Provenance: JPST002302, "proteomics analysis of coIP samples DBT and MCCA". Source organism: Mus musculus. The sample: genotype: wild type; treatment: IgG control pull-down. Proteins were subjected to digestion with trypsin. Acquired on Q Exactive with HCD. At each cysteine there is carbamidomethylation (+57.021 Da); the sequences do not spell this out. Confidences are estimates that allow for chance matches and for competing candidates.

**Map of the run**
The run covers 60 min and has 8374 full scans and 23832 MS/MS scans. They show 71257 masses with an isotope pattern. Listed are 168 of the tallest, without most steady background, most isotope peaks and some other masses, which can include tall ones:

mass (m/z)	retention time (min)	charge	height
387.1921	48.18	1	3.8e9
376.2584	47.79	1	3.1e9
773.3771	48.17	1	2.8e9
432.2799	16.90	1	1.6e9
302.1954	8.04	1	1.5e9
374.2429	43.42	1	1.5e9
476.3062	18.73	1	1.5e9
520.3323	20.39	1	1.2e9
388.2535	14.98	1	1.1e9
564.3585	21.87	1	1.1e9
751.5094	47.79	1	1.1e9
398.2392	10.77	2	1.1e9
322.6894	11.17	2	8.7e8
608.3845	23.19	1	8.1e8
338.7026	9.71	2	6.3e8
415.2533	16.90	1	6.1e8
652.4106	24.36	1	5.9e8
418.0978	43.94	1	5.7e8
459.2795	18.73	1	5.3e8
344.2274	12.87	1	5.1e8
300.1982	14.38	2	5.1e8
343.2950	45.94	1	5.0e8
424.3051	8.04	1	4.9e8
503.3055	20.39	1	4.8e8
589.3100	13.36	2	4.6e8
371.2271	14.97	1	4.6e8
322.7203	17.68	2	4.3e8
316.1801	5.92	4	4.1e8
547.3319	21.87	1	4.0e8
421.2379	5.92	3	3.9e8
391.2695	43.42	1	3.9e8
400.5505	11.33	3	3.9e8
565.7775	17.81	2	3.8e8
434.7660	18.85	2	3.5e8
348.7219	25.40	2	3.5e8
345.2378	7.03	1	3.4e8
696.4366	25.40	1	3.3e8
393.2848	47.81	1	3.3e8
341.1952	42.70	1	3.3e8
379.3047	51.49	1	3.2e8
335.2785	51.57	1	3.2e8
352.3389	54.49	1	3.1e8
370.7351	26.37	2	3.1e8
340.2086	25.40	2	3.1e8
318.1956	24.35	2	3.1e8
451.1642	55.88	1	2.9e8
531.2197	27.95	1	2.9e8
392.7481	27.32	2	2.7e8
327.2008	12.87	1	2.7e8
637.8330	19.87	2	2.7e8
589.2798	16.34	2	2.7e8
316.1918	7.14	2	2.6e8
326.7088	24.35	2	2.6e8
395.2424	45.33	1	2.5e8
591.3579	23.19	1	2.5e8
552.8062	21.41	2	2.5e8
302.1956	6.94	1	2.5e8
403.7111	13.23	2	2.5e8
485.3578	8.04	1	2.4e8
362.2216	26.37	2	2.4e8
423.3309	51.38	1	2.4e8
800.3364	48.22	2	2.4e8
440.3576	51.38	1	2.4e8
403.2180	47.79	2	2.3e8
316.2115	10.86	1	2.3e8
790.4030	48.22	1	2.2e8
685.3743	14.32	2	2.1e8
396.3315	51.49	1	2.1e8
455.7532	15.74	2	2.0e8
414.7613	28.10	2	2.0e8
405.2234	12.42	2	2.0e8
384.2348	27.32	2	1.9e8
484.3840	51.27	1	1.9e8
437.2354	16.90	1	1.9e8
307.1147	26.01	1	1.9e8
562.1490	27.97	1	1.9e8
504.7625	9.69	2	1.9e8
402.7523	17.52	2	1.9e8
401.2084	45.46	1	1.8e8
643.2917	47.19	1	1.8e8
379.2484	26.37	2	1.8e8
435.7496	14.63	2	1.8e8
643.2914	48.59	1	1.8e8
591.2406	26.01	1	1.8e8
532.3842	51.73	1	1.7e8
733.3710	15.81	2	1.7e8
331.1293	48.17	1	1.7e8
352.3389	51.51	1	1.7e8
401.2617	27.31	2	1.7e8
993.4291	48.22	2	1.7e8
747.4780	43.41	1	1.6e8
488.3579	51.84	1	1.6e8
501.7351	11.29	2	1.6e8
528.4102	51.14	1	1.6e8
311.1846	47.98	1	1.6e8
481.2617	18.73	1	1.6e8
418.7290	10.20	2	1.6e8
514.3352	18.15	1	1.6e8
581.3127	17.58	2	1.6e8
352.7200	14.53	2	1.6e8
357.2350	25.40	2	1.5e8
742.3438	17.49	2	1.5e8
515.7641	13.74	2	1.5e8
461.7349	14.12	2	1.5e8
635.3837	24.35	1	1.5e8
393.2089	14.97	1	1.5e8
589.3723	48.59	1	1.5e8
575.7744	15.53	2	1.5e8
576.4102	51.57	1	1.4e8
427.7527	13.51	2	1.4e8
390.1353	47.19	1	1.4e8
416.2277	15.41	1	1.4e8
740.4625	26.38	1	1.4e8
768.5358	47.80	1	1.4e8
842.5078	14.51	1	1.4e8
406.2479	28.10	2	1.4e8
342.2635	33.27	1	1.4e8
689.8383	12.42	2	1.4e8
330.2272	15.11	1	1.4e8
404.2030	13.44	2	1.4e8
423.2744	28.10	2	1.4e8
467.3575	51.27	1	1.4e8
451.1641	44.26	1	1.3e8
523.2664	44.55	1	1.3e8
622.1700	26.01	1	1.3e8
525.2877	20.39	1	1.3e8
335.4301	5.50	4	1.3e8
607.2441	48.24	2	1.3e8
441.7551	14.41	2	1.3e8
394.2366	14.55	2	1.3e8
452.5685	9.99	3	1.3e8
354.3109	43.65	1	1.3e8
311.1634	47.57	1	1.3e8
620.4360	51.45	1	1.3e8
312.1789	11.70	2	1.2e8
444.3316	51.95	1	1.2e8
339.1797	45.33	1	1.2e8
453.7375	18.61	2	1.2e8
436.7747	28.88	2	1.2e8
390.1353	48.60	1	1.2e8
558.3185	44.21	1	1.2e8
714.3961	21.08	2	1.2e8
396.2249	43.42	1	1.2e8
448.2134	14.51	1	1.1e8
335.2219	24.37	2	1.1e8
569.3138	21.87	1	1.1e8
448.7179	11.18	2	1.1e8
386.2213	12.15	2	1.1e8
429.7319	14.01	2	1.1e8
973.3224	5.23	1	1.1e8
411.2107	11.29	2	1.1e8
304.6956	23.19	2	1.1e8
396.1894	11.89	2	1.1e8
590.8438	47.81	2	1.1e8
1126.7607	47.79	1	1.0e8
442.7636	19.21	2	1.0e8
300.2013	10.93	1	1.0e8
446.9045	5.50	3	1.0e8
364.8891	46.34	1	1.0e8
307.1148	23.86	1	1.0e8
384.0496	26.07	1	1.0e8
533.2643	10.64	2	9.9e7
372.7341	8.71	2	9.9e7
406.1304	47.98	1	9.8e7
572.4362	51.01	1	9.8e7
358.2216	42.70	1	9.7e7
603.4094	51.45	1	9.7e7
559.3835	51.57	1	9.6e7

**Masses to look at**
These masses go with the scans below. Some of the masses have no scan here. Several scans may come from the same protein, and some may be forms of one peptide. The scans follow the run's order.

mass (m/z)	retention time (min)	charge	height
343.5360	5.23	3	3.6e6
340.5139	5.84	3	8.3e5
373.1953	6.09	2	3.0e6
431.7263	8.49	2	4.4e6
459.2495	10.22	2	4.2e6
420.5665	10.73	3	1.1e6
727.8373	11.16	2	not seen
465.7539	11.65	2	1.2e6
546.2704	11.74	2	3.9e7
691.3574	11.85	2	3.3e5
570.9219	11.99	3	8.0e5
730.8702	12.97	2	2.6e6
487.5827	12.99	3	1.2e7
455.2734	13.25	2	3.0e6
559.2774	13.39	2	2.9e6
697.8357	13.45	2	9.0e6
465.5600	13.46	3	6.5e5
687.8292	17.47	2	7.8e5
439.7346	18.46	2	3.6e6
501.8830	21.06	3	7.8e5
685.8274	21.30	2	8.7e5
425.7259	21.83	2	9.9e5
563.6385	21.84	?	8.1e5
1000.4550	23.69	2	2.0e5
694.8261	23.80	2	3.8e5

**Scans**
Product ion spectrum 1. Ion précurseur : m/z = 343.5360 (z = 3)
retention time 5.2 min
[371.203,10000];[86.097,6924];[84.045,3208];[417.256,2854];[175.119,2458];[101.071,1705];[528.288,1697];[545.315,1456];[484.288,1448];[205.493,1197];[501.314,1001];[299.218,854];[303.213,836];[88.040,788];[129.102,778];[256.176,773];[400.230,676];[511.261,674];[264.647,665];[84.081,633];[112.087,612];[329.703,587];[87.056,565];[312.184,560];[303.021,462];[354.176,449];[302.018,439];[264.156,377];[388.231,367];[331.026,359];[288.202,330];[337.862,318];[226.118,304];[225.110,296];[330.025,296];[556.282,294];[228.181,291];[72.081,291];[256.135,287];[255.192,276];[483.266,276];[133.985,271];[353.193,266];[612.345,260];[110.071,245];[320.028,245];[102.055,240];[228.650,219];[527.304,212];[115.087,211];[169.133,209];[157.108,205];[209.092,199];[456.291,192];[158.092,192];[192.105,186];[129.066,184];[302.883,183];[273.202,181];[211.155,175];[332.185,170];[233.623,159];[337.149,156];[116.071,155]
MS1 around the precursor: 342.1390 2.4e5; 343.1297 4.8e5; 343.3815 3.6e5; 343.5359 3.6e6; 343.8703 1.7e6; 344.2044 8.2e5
Labelled peaks: y1 +R (175.119), y2 +K (303.213), y3 +N (417.256), y4 +Q (545.315), y5^2+ +I (329.703), b2 +RV (256.176), b3 +D (371.203), b4 +I (484.288), b5 +Q (612.345), y1-H2O (157.108), y1-NH3 (158.092), y3-NH3 (400.230), y4-H2O (527.304), y4-NH3 (528.288), y4-NH3^2+ (264.647), b3-H2O (353.193), b3-NH3 (354.176), a2 (228.181), a4 (456.291), prec-NH3^3+ (337.862), imm V (72.081), imm Q-NH3 (84.045), imm K-NH3 (84.081), imm L/I (86.097), imm N (87.056), imm D (88.040), imm Q (101.071), imm R-NH3 (112.087)
Possible peptides: {"RVDIQNKR": "99%"}
Protein: Transcriptional activator protein Pur-alpha (Pura, P42669)

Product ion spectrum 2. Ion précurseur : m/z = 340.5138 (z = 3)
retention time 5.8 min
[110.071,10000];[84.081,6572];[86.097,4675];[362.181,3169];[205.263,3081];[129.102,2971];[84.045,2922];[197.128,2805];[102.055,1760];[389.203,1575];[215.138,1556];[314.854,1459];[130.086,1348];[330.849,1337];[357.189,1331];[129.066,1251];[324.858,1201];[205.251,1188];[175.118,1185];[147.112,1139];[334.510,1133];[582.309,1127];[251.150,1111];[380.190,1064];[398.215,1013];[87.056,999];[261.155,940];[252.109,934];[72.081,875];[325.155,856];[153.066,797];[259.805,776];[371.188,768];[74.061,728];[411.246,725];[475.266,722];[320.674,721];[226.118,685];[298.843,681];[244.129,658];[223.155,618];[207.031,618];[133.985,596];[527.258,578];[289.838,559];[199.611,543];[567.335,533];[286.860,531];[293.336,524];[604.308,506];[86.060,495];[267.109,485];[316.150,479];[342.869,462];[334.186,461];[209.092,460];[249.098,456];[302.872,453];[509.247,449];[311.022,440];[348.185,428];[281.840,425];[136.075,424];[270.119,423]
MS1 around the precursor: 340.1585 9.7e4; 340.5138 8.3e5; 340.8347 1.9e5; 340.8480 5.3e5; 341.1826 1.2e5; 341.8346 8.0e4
Labelled peaks: y1 +K (147.112), y1^2+ (74.061), y2 +N (261.155), y3 +H (398.215), y3^2+ (199.611), y4 +E (527.258), y5^2+ +L (320.674), y6^2+ +H (389.203), y6^3+ (259.805), b3 +EIH (380.190), y1-H2O (129.102), y1-NH3 (130.086), y2-NH3 (244.129), y4-H2O (509.247), b3-H2O (362.181), b4-H2O (475.266), b5-H2O (604.308), b6-H2O^2+ (371.188), a1 (102.055), a2 (215.138), prec-H2O^3+ (334.510), int(IH-CO) (223.155), int(EH-H2O) (249.098), int(IH) (251.150), int(HN) (252.109), int(EH) (267.109), imm E-H2O (84.045), imm K-NH3 (84.081), imm L/I (86.097), imm N (87.056), imm H (110.071)
Possible peptides: {"EIHLEHNK": "99%"}
Protein: Asporin (Aspn, Q99MQ4)

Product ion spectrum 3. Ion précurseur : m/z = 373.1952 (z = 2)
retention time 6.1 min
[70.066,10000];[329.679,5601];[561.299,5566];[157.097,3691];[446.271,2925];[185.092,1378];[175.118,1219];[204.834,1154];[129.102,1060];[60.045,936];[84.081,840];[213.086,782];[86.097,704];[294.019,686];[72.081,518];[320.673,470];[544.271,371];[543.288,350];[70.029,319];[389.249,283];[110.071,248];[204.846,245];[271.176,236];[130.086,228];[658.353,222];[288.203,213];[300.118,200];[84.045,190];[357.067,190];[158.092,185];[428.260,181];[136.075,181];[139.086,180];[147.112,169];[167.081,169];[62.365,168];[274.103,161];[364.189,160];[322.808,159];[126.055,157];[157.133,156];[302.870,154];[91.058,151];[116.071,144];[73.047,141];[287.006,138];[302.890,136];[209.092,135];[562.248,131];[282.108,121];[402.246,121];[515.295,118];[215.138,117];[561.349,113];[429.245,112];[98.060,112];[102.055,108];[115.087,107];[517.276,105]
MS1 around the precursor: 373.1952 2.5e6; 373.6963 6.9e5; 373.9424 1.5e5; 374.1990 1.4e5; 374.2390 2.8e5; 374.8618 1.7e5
Labelled peaks: y1 +R (175.118), y2 +I (288.203), y3 +T (389.249), y4 +G (446.271), y5 +N[Deamidated] (561.299), y6 +P (658.353), y6^2+ (329.679), b2 +SP (185.092), b3 +N[Deamidated] (300.118), y1-NH3 (158.092), y2-NH3 (271.176), y4-H2O (428.260), y4-NH3 (429.245), y5-H2O (543.288), y5-NH3 (544.271), y6-H2O^2+ (320.673), b2-H2O (167.081), b3-H2O (282.108), a1 (60.045), a2 (157.097), prec-H2O^2+ (364.189), int(PN[Deamidated]) (213.086), int(TI) (215.138), int(N[Deamidated]GT) (274.103), imm P (70.066), imm L/I (86.097)
Possible peptides: {"SPN[Deamidated]GTIR": "99%"}
Protein: Isocitrate dehydrogenase [NADP], mitochondrial (Idh2, P54071) (or a close relative)

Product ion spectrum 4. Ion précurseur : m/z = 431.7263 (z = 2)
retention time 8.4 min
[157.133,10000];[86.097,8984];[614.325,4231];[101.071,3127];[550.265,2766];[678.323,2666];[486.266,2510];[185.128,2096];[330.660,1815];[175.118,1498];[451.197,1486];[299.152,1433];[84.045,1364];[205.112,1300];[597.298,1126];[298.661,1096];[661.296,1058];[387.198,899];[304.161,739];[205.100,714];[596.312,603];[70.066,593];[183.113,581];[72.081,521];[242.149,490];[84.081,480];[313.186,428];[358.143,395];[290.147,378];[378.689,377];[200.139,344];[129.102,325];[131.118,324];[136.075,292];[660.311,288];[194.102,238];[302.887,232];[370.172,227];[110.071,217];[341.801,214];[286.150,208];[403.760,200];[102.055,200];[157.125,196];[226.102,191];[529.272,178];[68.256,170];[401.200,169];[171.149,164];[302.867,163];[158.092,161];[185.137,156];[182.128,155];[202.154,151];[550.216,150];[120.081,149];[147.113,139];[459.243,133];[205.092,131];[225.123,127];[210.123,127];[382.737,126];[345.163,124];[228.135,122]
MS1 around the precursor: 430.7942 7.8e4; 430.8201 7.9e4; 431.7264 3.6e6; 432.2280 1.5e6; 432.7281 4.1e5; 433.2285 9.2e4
Labelled peaks: y1 +R (175.118), y2 +E (304.161), y3 +M[Oxidation] (451.197), y4 +V (550.265), y5 +Q (678.323), b2 +AL (185.128), b3 +Q (313.186), y1-NH3 (158.092), y2-H2O (286.150), y4-CH4SO (486.266), y5-CH4SO (614.325), y5-H2O (660.311), y5-NH3 (661.296), y5-H2O^2+ (330.660), y6-H2O^2+ (387.198), a2 (157.133), int(QV-CO) (200.139), int(QV) (228.135), int(LQ) (242.149), imm V (72.081), imm E-H2O (84.045), imm L/I (86.097), imm Q (101.071), imm E (102.055)
Possible peptides: {"ALQVM[Oxidation]ER": "98%"}
Protein: Small ribosomal subunit protein mS27 (Mrps27, Q8BK72)

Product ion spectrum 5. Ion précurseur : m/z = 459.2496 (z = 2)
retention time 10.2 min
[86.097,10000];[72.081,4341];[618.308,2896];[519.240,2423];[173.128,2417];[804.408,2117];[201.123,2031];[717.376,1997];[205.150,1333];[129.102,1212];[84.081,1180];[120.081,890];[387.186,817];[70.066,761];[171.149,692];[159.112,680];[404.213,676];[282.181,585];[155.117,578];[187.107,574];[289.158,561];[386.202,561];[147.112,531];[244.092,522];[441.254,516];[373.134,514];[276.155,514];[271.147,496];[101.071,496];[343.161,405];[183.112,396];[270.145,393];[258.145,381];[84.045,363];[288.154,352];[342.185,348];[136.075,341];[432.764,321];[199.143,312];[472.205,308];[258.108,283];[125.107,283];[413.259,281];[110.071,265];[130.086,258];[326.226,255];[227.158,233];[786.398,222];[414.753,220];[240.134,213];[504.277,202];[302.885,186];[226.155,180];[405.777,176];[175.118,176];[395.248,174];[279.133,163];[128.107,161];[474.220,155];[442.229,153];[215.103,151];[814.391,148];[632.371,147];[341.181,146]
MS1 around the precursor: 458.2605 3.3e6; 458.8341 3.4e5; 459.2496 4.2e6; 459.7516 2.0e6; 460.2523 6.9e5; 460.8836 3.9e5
Labelled peaks: y1 +K (147.112), y2 +E (276.155), y3 +Q (404.213), y4 +D (519.240), y5 +V (618.308), y6 +V (717.376), y7 +S (804.408), b2 +LS (201.123), y1-H2O (129.102), y1-NH3 (130.086), y2-H2O (258.145), y3-H2O (386.202), y3-NH3 (387.186), y7-H2O (786.398), b2-H2O (183.112), b3-H2O (282.181), a2 (173.128), int(SV-CO) (159.112), int(VV-CO) (171.149), int(SV) (187.107), int(VV) (199.143), int(VD) (215.103), int(DQ) (244.092), int(QE) (258.108), int(VDQ) (343.161), int(DQE) (373.134), int(VVDQ) (442.229), int(VDQE) (472.205), imm V (72.081), imm E-H2O (84.045), imm K-NH3 (84.081), imm L/I (86.097), imm Q (101.071)
Possible peptides: {"LSVVDQEK": "99%"}
Protein: Beta-enolase (Eno3, P21550)

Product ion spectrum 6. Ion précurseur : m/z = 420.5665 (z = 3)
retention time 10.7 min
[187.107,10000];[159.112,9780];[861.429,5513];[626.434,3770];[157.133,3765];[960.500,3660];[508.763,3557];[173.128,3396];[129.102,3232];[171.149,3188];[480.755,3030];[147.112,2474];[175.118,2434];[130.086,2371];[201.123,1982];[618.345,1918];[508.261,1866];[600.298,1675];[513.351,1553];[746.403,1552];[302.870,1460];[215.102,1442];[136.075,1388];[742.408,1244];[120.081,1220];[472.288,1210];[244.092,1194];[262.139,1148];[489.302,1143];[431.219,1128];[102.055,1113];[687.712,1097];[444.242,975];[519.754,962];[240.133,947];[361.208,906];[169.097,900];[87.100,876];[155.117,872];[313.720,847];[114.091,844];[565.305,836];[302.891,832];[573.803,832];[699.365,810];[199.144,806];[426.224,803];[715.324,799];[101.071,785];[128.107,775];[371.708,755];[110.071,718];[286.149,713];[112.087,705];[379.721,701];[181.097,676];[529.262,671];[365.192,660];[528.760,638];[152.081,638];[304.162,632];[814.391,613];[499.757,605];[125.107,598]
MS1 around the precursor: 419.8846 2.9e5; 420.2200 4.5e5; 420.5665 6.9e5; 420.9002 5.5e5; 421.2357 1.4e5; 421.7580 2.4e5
Compared with scan 5, the neutral mass is about 342.19 Da heavier. The peaks in common include scan 5's b2 and y1. Shifted by that mass: that scan's y2 to 618.345 (y5 here), y3 to 746.403 (y6 here), y4 to 861.429 (y7 here), y5 to 960.500 (y8 here).
Labelled peaks: y1 +K (147.112), y2 +D (262.139), y3 +V (361.208), y4 +K (489.302), y5 +E (618.345), y6 +Q (746.403), y7 +D (861.429), y7^2+ (431.219), y8 +V (960.500), y8^2+ (480.755), y10^2+ +SV (573.803), b2 +LS (201.123), y1-H2O (129.102), y1-NH3 (130.086), y6-NH3^2+ (365.192), a2 (173.128), imm Q (101.071), imm E (102.055)
Possible peptides: {"LSVVDQEKVDK": "99%"}
Protein: Beta-enolase (Eno3, P21550)

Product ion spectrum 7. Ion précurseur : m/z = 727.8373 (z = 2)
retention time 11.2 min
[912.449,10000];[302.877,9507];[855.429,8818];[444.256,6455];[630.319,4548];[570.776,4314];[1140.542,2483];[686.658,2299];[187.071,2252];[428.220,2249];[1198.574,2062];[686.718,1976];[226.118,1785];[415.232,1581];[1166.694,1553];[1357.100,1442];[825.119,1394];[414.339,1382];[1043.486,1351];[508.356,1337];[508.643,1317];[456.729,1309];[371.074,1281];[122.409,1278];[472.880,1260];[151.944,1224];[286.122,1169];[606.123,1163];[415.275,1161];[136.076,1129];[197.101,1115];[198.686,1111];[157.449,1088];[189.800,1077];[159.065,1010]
Labelled peaks: y4 (444.256), y6 +GE (630.319), y8 +PQ (855.429), y8^2+ (428.220), y9 +G (912.449), y9^2+ (456.729), y10 +M (1043.486), y11 +P (1140.542), y11^2+ (570.776), b2 +GE (187.071), int(PQ) (226.118), int(GPM) (286.122)
Possible peptides: {"GEAGPMGPQGEP[Oxidation]GVR": "70%"}
Protein: Complement C1q and tumor necrosis factor-related protein 9 (C1qtnf9, Q4ZJN1), if the peptide is right

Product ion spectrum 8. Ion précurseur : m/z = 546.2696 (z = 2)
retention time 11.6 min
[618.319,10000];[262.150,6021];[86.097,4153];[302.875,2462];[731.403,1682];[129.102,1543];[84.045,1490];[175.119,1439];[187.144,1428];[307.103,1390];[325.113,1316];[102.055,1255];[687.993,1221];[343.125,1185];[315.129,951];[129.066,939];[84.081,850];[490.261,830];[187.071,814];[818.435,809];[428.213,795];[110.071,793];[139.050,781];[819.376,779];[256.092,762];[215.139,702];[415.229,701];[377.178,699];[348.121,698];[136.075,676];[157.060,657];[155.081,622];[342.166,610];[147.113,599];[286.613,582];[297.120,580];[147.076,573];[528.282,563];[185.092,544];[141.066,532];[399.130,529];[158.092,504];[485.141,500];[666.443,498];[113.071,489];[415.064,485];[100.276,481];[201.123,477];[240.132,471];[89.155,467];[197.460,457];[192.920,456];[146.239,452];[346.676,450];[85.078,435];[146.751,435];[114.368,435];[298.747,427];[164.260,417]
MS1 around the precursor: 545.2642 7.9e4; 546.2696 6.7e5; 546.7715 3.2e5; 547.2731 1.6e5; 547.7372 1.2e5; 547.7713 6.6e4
Labelled peaks: y1 +R (175.119), y2 +S (262.150), y3 +D (377.178), y4 +I (490.261), y6 +GA (618.319), y7 +I (731.403), y8 +S (818.435), b2 +EG (187.071), y1-NH3 (158.092), b3-H2O (256.092), b4-H2O (343.125), a1 (102.055), int(GA) (129.066), int(SI) (201.123), imm E-H2O (84.045), imm L/I (86.097)
Possible peptides: {"EGSSIGAIDSR": "99%"}
Protein: Citrate synthase, mitochondrial (Cs, Q9CZU6)

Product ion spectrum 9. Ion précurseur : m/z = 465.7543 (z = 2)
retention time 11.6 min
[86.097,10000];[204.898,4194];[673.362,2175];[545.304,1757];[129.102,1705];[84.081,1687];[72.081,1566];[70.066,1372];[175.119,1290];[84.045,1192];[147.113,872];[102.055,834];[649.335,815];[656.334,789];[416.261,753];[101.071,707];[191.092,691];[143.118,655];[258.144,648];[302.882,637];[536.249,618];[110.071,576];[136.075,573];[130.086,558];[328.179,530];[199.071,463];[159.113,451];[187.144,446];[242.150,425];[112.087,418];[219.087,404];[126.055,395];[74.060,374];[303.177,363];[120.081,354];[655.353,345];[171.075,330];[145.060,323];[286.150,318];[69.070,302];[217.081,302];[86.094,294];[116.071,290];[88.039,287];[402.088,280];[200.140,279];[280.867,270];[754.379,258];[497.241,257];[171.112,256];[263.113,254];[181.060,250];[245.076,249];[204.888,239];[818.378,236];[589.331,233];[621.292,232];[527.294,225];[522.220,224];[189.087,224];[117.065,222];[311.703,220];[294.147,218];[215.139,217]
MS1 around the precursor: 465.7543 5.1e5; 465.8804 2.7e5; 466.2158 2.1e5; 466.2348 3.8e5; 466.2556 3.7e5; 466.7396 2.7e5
Labelled peaks: y1 +R (175.119), y2 +Q (303.177), y3 +L (416.261), y4 +E (545.304), y5 +Q (673.362), b2 +SG (145.060), b3 +I (258.144), y2-NH3 (286.150), y4-H2O (527.294), y5-H2O (655.353), y5-NH3 (656.334), y5-H2O^2+ (328.179), a2 (117.065), int(GI-CO) (143.118), int(GI) (171.112), int(IQ) (242.150), imm E-H2O (84.045), imm L/I (86.097), imm Q (101.071), imm E (102.055), imm R-NH3 (112.087)
Possible peptides: {"SGIQELQR": "99%"}
Protein: Myeloid leukemia factor 1 (Mlf1, Q9QWV4)

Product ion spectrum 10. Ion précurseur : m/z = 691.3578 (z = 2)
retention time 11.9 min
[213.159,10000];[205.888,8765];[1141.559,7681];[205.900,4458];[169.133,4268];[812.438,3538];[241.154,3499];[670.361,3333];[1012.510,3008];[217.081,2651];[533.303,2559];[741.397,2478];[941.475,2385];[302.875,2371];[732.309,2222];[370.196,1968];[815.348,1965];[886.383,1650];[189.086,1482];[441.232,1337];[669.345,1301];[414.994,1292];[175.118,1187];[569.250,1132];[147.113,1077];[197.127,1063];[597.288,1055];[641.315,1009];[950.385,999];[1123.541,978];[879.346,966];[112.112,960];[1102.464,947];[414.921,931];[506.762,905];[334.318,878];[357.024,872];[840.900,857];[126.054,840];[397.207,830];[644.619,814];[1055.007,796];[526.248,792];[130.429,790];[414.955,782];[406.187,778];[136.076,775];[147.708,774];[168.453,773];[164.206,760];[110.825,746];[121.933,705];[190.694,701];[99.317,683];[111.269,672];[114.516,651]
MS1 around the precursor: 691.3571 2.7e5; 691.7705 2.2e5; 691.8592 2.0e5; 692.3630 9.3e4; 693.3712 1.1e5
Labelled peaks: y1 +R (175.118), y5 (533.303), y6 +H (670.361), y7 +A (741.397), y8 +A (812.438), y9 +E (941.475), y10 +A (1012.510), y10^2+ (506.762), y11 +E (1141.559), b2 +[Delta:H(2)C(2)]-TI (241.154), b3 +E (370.196), b4 +A (441.232), b6 +EA (641.315), y11-H2O (1123.541), a2 (213.159)
Possible peptides: {"[Delta:H(2)C(2)]-TIEAEAAHGTVTR": "60%"}
Protein: Isocitrate dehydrogenase [NADP], mitochondrial (Idh2, P54071), if the peptide is right

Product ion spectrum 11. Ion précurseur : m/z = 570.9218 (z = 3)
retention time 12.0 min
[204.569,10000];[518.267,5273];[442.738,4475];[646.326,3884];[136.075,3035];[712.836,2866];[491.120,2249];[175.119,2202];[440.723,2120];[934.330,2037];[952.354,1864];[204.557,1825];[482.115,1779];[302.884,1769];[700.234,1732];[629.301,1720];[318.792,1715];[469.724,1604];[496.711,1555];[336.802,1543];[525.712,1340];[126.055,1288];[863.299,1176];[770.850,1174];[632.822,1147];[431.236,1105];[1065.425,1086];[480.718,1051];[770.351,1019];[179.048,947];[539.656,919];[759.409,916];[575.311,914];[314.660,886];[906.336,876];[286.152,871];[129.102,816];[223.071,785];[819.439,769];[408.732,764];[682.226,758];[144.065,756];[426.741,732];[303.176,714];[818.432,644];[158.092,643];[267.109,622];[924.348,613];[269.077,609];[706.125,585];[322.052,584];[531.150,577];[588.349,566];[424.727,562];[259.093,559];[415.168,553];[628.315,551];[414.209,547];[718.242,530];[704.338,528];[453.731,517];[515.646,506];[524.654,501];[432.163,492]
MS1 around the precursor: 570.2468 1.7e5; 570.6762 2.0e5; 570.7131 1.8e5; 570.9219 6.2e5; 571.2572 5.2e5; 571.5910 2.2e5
Labelled peaks: y1 +R (175.119), y2 +Q (303.176), y3 +Q (431.236), y4 +S (518.267), y5 +Q (646.326), y6 +L (759.409), y9^2+ +RYA (575.311), y10^2+ +D (632.822), y11^2+ +C (712.836), y12^2+ +D (770.351), b5 (718.242), b7 +YA (952.354), b8 +L (1065.425), y1-NH3 (158.092), y2-NH3 (286.152), y3-NH3 (414.209), y5-H2O (628.315), y5-NH3 (629.301), y5-H2O^2+ (314.660), b2-H2O (269.077), b5-H2O (700.234), b6-H2O (863.299), b7-H2O (934.330), a1 (144.065), a2 (259.093), a7 (924.348), int(CDR) (432.163), imm Y (136.075), y12^2+ 13C (770.850)
Possible peptides: {"[Acetyl]-EDCDRYALQSQQR": "85%"}
Protein: 3-ketoacyl-CoA thiolase, mitochondrial (Acaa2, Q8BWT1)

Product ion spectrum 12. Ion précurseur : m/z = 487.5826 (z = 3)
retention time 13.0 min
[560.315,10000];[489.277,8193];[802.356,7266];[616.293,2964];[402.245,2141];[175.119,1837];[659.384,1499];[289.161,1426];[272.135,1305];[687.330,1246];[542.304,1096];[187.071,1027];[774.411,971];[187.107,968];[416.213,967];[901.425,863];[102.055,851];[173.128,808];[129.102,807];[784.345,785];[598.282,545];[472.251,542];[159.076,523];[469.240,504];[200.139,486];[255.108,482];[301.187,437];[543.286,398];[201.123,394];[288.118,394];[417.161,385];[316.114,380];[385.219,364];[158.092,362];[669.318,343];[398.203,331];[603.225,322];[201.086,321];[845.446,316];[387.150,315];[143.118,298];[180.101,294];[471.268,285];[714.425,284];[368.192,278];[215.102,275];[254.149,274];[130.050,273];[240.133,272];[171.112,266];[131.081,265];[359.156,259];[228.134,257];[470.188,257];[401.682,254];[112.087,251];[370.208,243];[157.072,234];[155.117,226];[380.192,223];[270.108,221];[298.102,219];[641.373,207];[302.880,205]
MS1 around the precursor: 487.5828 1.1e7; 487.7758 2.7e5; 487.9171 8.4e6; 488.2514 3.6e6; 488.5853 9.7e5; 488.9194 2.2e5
Labelled peaks: y1 +R (175.119), y2 +N (289.161), y3 +L (402.245), y4 +S (489.277), y5 +A (560.315), y6 +V (659.384), y7 +D (774.411), y8 +A (845.446), b2 +KA (200.139), b3 +T (301.187), b4 +D (416.213), b6 +AE (616.293), b7 +A (687.330), b8 +D (802.356), b8^2+ (401.682), b9 +V (901.425), y1-NH3 (158.092), y2-NH3 (272.135), y3-NH3 (385.219), y4-H2O (471.268), y4-NH3 (472.251), y5-H2O (542.304), y5-NH3 (543.286), y6-H2O (641.373), b4-H2O (398.203), b5-H2O (469.240), b6-H2O (598.282), b7-H2O (669.318), b8-H2O (784.345), int(AS-CO) (131.081), int(VA-CO) (143.118), int(AS) (159.076), int(VA) (171.112), int(SL-CO) (173.128), int(DA) (187.071), int(DV-CO) (187.107), int(AE) (201.086), int(SL) (201.123), int(DV) (215.102), int(LN) (228.134), int(ATD-H2O) (270.108), int(ATD) (288.118), int(DAE-H2O) (298.102), int(DAE) (316.114), int(ATDA) (359.156), int(DAEA) (387.150), int(TDAE) (417.161), imm E (102.055), imm R-NH3 (112.087)
Possible peptides: {"KATDAEADVASLNR": "99%"}
Protein: Tropomyosin alpha-1 chain (Tpm1, P58771) (or a close relative)

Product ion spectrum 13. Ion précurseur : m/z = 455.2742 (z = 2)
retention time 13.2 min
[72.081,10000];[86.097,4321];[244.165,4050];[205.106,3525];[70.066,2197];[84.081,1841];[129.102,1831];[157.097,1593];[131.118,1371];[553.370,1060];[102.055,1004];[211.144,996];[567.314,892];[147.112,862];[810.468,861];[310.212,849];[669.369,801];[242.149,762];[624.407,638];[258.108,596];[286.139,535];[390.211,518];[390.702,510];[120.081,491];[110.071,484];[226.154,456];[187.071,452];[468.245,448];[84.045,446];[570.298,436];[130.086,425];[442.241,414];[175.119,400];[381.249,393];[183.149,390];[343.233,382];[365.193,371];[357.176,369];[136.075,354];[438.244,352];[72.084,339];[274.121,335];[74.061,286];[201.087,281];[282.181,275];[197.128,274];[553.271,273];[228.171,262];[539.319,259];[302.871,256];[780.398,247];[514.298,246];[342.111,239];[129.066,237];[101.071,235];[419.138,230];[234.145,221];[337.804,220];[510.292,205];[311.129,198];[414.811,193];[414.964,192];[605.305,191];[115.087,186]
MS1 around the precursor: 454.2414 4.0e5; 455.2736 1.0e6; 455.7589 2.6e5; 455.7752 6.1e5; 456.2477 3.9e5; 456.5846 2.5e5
Labelled peaks: y1 +K (147.112), y2 +P (244.165), y3 +V (343.233), y5 +PL (553.370), y6 +A (624.407), y8 +GE (810.468), b2 +VG (157.097), b3 +E (286.139), b4 +A (357.176), b6 +PL (567.314), y1-NH3 (130.086), y2-H2O (226.154), a2 (129.102), a6 (539.319), int(PL-CO) (183.149), int(GE) (187.071), int(VP) (197.128), int(EA) (201.087), int(PL) (211.144), int(GEA) (258.108), int(APL) (282.181), int(PLV) (310.212), int(APLV) (381.249), imm P (70.066), imm V (72.081), imm E-H2O (84.045), imm K-NH3 (84.081), imm L/I (86.097), imm E (102.055)
Possible peptides: {"VGEAPLVPK": "99%"}
Protein: Complement C1q and tumor necrosis factor-related protein 9 (C1qtnf9, Q4ZJN1)

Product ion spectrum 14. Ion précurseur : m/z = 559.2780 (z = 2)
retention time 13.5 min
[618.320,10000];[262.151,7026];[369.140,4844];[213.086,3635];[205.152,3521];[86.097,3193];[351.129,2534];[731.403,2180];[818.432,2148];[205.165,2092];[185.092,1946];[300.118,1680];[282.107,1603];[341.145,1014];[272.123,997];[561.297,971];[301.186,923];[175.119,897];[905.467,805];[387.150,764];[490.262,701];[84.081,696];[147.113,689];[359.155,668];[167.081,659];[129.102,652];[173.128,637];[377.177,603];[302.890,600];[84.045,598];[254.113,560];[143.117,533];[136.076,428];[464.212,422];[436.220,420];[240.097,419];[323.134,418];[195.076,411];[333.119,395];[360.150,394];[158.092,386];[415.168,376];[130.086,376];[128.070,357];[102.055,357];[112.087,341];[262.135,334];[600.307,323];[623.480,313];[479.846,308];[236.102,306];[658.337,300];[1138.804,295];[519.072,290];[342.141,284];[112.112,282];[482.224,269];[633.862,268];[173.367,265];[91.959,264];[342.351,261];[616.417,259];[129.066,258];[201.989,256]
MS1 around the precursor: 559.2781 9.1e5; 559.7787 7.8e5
Relative to scan 8, this peptide measures about 26.02 Da heavier. Recurring here: scan 8's y1, y2, y3, y4, y6, y7 and y8. Shifted by that mass: that scan's b2 to 213.086.
Labelled peaks: y1 +R (175.119), y2 +S (262.151), y3 +D (377.177), y4 +I (490.262), y5 +A (561.297), y6 +G (618.320), y7 +I (731.403), y8 +S (818.432), y9 +S (905.467), b2 +[Delta:H(2)C(2)]-EG (213.086), b3 +S (300.118), b4 +S (387.150), y1-NH3 (158.092), y3-NH3 (360.150), y6-H2O (600.307), b2-H2O (195.076), b3-H2O (282.107), b4-H2O (369.140), b5-H2O (482.224), a1 (128.070), a2 (185.092), a3 (272.123), a4 (359.155), int(GA) (129.066), imm E-H2O (84.045), imm L/I (86.097), imm E (102.055), imm R-NH3 (112.087)
Possible peptides: {"[Delta:H(2)C(2)]-EGSSIGAIDSR": "85%"}
Protein: Citrate synthase, mitochondrial (Cs, Q9CZU6)

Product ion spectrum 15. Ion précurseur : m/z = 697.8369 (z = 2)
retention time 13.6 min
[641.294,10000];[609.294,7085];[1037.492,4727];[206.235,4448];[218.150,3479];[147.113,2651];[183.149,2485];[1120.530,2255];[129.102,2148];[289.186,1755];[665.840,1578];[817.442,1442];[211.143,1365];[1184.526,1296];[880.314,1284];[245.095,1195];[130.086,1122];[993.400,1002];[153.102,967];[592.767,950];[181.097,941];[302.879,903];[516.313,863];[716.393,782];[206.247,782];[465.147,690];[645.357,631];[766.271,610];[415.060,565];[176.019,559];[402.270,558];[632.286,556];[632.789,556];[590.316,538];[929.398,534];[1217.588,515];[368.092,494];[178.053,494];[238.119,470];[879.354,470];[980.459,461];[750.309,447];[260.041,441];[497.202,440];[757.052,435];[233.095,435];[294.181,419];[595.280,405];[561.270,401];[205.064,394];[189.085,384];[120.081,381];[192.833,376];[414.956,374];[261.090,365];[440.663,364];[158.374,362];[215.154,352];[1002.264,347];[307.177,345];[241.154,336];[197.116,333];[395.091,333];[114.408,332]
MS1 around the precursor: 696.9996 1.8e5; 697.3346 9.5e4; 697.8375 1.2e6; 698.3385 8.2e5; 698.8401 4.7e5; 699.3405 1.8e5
Labelled peaks: y1 +K (147.113), y2 +A (218.150), y3 +A (289.186), y4 +L (402.270), y5 +N (516.313), y6 +E (645.357), y7 +A (716.393), y8 +T (817.442), y10 +GM[Dioxidation] (1037.492), y11 +M[Oxidation] (1184.526), y11^2+ (592.767), y12^2+ +P (641.294), b2 +LP (211.143), b7 (750.309), b8 +E (879.354), b9 +N (993.400), y1-H2O (129.102), y1-NH3 (130.086), y11-CH4SO (1120.530), y12-CH4SO (1217.588), y12-CH4SO^2+ (609.294), y12-H2O^2+ (632.286), b3-CH4SO (294.181), b9-CH4SO (929.398), a2 (183.149), prec-CH4SO^2+ (665.840), int(M[Oxidation]G) (205.064), int(PM[Oxidation]) (245.095), int(M[Oxidation]GM[Dioxidation]) (368.092), int(PM[Oxidation]GM[Dioxidation]) (465.147), y12-H2O^2+ 13C (632.789)
Possible peptides: {"LPM[Oxidation]GM[Dioxidation]TAENLAAK": "90%"}
Protein: 3-ketoacyl-CoA thiolase, mitochondrial (Acaa2, Q8BWT1)

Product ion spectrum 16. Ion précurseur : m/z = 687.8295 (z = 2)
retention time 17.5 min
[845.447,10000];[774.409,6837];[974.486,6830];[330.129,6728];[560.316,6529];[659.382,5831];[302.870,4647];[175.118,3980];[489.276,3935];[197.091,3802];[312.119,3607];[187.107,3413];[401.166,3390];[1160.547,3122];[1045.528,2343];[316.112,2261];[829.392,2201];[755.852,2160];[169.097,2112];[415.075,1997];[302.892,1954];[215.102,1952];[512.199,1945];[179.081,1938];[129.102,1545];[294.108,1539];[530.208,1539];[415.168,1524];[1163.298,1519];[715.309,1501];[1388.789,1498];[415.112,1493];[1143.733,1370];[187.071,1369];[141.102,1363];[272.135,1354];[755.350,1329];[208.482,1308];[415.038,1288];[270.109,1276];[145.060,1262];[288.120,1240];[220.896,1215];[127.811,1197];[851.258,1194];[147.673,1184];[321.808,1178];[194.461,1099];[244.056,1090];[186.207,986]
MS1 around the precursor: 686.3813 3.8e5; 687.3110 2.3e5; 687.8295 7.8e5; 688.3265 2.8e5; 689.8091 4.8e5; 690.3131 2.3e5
Against scan 12, the neutral mass is about 86.08 Da lighter. The peaks in common include scan 12's y1, y4, y5, y6, y7 and y8. Moved by the same mass: that scan's b3 to 215.102 (b2 here), b4 to 330.129 (b3 here), b6 to 530.208 (b5 here).
Labelled peaks: y1 +R (175.118), y4 +SLN (489.276), y5 +A (560.316), y6 +V (659.382), y7 +D (774.409), y8 +A (845.447), y9 +E (974.486), y10 +A (1045.528), y11 +D (1160.547), b2 +[Acetyl]-AT (215.102), b3 +D (330.129), b4 +A (401.166), b5 +E (530.208), y2-NH3 (272.135), b2-H2O (197.091), b3-H2O (312.119), b5-H2O (512.199), a2 (187.107), int(DA) (187.071), int(TDA-H2O) (270.109), int(TDA) (288.120), int(DAE) (316.112)
Possible peptides: {"[Acetyl]-ATDAEADVASLNR": "90%"}
Protein: Tropomyosin alpha-1 chain (Tpm1, P58771) (or a close relative)

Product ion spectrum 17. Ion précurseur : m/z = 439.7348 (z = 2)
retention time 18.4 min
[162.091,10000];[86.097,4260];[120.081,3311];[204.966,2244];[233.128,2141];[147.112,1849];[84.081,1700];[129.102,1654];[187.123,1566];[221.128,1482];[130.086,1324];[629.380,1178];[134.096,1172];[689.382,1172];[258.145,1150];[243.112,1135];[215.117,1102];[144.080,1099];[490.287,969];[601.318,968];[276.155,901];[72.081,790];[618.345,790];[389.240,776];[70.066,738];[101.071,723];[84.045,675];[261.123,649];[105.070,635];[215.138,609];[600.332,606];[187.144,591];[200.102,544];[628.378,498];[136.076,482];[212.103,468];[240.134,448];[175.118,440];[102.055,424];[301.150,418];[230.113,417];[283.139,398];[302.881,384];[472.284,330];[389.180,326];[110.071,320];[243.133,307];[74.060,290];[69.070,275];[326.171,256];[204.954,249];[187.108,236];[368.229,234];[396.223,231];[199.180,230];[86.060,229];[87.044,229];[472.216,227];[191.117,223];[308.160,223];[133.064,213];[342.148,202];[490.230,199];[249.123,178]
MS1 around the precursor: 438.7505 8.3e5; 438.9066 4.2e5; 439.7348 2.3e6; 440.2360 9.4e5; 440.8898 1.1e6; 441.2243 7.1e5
Labelled peaks: y1 +K (147.112), y2 +E (276.155), y3 +L (389.240), y4 +T (490.287), y5 +Q (618.345), y6 +A (689.382), b2 +[Acetyl]-FA (261.123), b3 +Q (389.180), b4 +T (490.230), y1-H2O (129.102), y1-NH3 (130.086), y2-H2O (258.145), y5-H2O (600.332), y5-NH3 (601.318), b2-H2O (243.112), b4-H2O (472.216), a1 (162.091), a2 (233.128), int(TL-CO) (187.144), int(AQ) (200.102), int(QT-H2O) (212.103), int(TL) (215.138), int(QT) (230.113), int(LE) (243.133), int(AQT-H2O) (283.139), int(AQT) (301.150), imm T (74.060), imm E-H2O (84.045), imm K-NH3 (84.081), imm L/I (86.097), imm Q (101.071), imm E (102.055), imm F (120.081)
Possible peptides: {"[Acetyl]-FAQTLEK": "85%"}
Protein: Isocitrate dehydrogenase [NADP], mitochondrial (Idh2, P54071)

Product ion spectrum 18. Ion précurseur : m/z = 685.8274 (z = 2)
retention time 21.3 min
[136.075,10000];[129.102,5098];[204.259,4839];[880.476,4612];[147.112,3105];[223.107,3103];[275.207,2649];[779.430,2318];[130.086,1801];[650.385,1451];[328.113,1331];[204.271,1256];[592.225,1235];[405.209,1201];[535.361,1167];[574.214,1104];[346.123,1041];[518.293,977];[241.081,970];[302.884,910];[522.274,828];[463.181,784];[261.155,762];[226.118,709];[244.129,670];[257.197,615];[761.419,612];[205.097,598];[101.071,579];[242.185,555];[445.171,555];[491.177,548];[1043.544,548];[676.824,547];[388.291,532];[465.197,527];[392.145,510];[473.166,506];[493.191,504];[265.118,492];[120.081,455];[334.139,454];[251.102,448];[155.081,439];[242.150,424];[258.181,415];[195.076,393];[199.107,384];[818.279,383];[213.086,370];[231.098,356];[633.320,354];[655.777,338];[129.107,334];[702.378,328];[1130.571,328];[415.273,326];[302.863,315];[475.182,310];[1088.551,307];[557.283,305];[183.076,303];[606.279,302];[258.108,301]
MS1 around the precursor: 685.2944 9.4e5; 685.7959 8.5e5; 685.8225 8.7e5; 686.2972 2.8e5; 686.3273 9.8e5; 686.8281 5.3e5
Labelled peaks: y1 +K (147.112), y2 +K (275.207), y3 +I (388.291), y4 +F (535.361), y5 +D (650.385), y6 +E (779.430), y7 +T (880.476), y8 +Y (1043.544), y8^2+ (522.274), y9 +S (1130.571), b2 +[Gln->pyro-Glu]-QE (241.081), b3 +S (328.113), b4 +Y (491.177), b5 +T (592.225), y1-H2O (129.102), y1-NH3 (130.086), y2-H2O (257.197), y2-NH3 (258.181), y6-H2O (761.419), b4-H2O (473.166), b5-H2O (574.214), b7-H2O (818.279), a2 (213.086), a4 (463.181), prec-H2O^2+ (676.824), int(SY-CO) (223.107), int(TE) (231.098), int(IK) (242.185), int(SY) (251.102), int(YT) (265.118), int(TED) (346.123), int(EDF) (392.145), int(TEDF) (493.191), imm Q (101.071), imm F (120.081), imm Y (136.075)
Possible peptides: {"[Gln->pyro-Glu]-QESYTEDFIKK": "99%"}
Protein: Small ribosomal subunit protein uS9m (Mrps9, Q9D7N3)

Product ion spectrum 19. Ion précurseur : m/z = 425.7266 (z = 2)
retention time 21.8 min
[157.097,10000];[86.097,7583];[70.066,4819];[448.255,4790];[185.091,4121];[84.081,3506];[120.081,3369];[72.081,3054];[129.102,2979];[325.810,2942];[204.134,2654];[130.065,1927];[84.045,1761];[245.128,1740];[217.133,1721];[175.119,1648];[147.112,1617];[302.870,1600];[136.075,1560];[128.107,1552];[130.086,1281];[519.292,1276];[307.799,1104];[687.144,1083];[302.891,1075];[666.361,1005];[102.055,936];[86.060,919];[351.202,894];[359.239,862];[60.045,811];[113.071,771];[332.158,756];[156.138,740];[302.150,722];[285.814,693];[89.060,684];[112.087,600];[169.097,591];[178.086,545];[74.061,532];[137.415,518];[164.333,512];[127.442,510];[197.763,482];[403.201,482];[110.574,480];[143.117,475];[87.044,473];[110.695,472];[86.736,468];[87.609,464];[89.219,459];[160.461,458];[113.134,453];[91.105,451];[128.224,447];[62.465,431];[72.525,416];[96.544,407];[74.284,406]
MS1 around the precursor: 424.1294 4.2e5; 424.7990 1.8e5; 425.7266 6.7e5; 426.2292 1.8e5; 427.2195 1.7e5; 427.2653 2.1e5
Labelled peaks: y1 +K (147.112), y2 +G (204.134), y3 +F (351.202), y4 +P (448.255), y5 +A (519.292), y6 +F (666.361), b2 +[Delta:H(2)C(2)]-SA (185.091), b3 +F (332.158), b4 +A (403.201), y1-H2O (129.102), y1-NH3 (130.086), a1 (86.060), a2 (157.097), int(AP) (169.097), int(PF-CO) (217.133), int(PF) (245.128), int(PFG) (302.150), imm S (60.045), imm P (70.066), imm K-NH3 (84.081), imm F (120.081)
Possible peptides: {"[Delta:H(2)C(2)]-SAFAPFGK": "80%"}
Protein: Nucleolysin TIAR (Tial1, P70318), if the peptide is right

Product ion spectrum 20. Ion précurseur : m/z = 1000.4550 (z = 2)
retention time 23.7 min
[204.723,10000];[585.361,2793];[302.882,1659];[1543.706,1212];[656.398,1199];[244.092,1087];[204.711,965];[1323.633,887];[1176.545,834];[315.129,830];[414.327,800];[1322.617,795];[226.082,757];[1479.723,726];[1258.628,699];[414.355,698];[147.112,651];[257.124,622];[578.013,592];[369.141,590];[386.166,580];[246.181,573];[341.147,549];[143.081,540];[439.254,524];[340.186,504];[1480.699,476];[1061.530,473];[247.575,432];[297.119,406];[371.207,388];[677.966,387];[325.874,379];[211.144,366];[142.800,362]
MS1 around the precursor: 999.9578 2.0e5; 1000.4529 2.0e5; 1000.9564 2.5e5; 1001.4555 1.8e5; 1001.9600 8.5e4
Labelled peaks: y1 +K (147.112), y2 +V (246.181), y5 +PIE (585.361), y6 +A (656.398), y9 +EEM[Oxidation] (1061.530), y10 +N[Deamidated] (1176.545), y11 +F (1323.633), y13 +GY (1543.706), b2 +AA (143.081), b3 +N (257.124), b4 +E (386.166), b4-NH3 (369.141), int(ANE-H2O) (297.119), int(ANE) (315.129), int(PIE) (340.186), int(PIEV) (439.254)
Possible peptides: {"AANEAGYFN[Deamidated]EEM[Oxidation]APIEVK": "98%"}
Protein: 3-ketoacyl-CoA thiolase, mitochondrial (Acaa2, Q8BWT1)

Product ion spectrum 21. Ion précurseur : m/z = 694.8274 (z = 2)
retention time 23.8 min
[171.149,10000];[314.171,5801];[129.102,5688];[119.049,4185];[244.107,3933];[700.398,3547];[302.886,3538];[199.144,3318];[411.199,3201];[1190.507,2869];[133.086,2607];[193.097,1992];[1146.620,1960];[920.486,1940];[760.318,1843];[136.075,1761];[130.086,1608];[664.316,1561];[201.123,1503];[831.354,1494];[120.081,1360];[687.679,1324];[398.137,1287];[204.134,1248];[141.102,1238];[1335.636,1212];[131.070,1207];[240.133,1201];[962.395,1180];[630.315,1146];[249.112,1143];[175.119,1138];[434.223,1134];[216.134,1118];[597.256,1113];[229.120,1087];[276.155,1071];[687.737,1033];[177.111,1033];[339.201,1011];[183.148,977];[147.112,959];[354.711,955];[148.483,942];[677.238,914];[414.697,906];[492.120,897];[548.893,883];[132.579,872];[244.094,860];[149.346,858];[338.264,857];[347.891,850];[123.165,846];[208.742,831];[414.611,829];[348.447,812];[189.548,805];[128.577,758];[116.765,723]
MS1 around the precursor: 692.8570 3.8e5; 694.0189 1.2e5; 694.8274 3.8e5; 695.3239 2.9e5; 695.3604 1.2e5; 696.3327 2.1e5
Labelled peaks: y2 +KE (276.155), y4 +AS (434.223), y5 +M[Dioxidation] (597.256), y6 +Y (760.318), y7 +A (831.354), y8 +M (962.395), y10 +DL (1190.507), b2 +VV (199.144), b3 +D (314.171), a2 (171.149), int(AYM[Dioxidation]) (398.137), imm Y (136.075)
Possible peptides: {"VVDLMAYM[Dioxidation]ASKE": "90%"}
Protein: Glyceraldehyde-3-phosphate dehydrogenase (Gapdh, P16858)

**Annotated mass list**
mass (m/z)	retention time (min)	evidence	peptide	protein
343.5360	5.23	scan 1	RVDIQNKR	Pura
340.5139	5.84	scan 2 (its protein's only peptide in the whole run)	EIHLEHNK	Aspn (rests on one peptide)
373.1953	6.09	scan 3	SPN[Deamidated]GTIR	Idh2 (or a close relative)
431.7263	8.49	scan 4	ALQVM[Oxidation]ER	Mrps27
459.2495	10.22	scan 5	LSVVDQEK	Eno3
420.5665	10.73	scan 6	LSVVDQEKVDK	Eno3
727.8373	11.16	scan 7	GEAGPMGPQGEP[Oxidation]GVR (uncertain)	C1qtnf9, if the peptide is right
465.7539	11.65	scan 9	SGIQELQR	Mlf1
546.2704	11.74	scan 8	EGSSIGAIDSR	Cs
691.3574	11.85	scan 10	[Delta:H(2)C(2)]-TIEAEAAHGTVTR (uncertain)	Idh2, if the peptide is right
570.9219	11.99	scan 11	[Acetyl]-EDCDRYALQSQQR	Acaa2
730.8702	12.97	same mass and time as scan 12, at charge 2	KATDAEADVASLNR	Tpm1 (or a close relative)
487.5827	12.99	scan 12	KATDAEADVASLNR	Tpm1 (or a close relative)
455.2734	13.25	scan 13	VGEAPLVPK	C1qtnf9
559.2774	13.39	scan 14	[Delta:H(2)C(2)]-EGSSIGAIDSR	Cs
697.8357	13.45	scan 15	LPM[Oxidation]GM[Dioxidation]TAENLAAK	Acaa2
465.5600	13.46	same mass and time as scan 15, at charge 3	LPM[Oxidation]GM[Dioxidation]TAENLAAK	Acaa2
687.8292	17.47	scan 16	[Acetyl]-ATDAEADVASLNR	Tpm1 (or a close relative)
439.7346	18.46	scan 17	[Acetyl]-FAQTLEK	Idh2
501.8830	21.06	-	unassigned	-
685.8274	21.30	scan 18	[Gln->pyro-Glu]-QESYTEDFIKK	Mrps9
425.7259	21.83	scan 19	[Delta:H(2)C(2)]-SAFAPFGK (uncertain)	Tial1, if the peptide is right
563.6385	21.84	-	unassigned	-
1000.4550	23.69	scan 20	AANEAGYFN[Deamidated]EEM[Oxidation]APIEVK	Acaa2
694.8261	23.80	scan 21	VVDLMAYM[Dioxidation]ASKE	Gapdh

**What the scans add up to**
- Scans 3 and 17: 2 peptides of Isocitrate dehydrogenase [NADP], mitochondrial (Idh2, P54071). These scans cover residues 134-140 and 394-400 of its 452 residues. 1 of the peptides could also come from a close relative. Scan 10 may belong here too.
- Scans 5 and 6: 2 peptides of Beta-enolase (Eno3, P21550). These scans cover residues 82-92 of its 434 residues.
- Scans 11, 15 and 20: 3 peptides of 3-ketoacyl-CoA thiolase, mitochondrial (Acaa2, Q8BWT1). These scans cover residues 159-171, 177-189 and 192-209 of its 397 residues.
- Scans 12 and 16: 2 peptides of Tropomyosin alpha-1 chain (Tpm1, P58771). These scans cover residues 77-90 of its 284 residues. Each could also come from a close relative.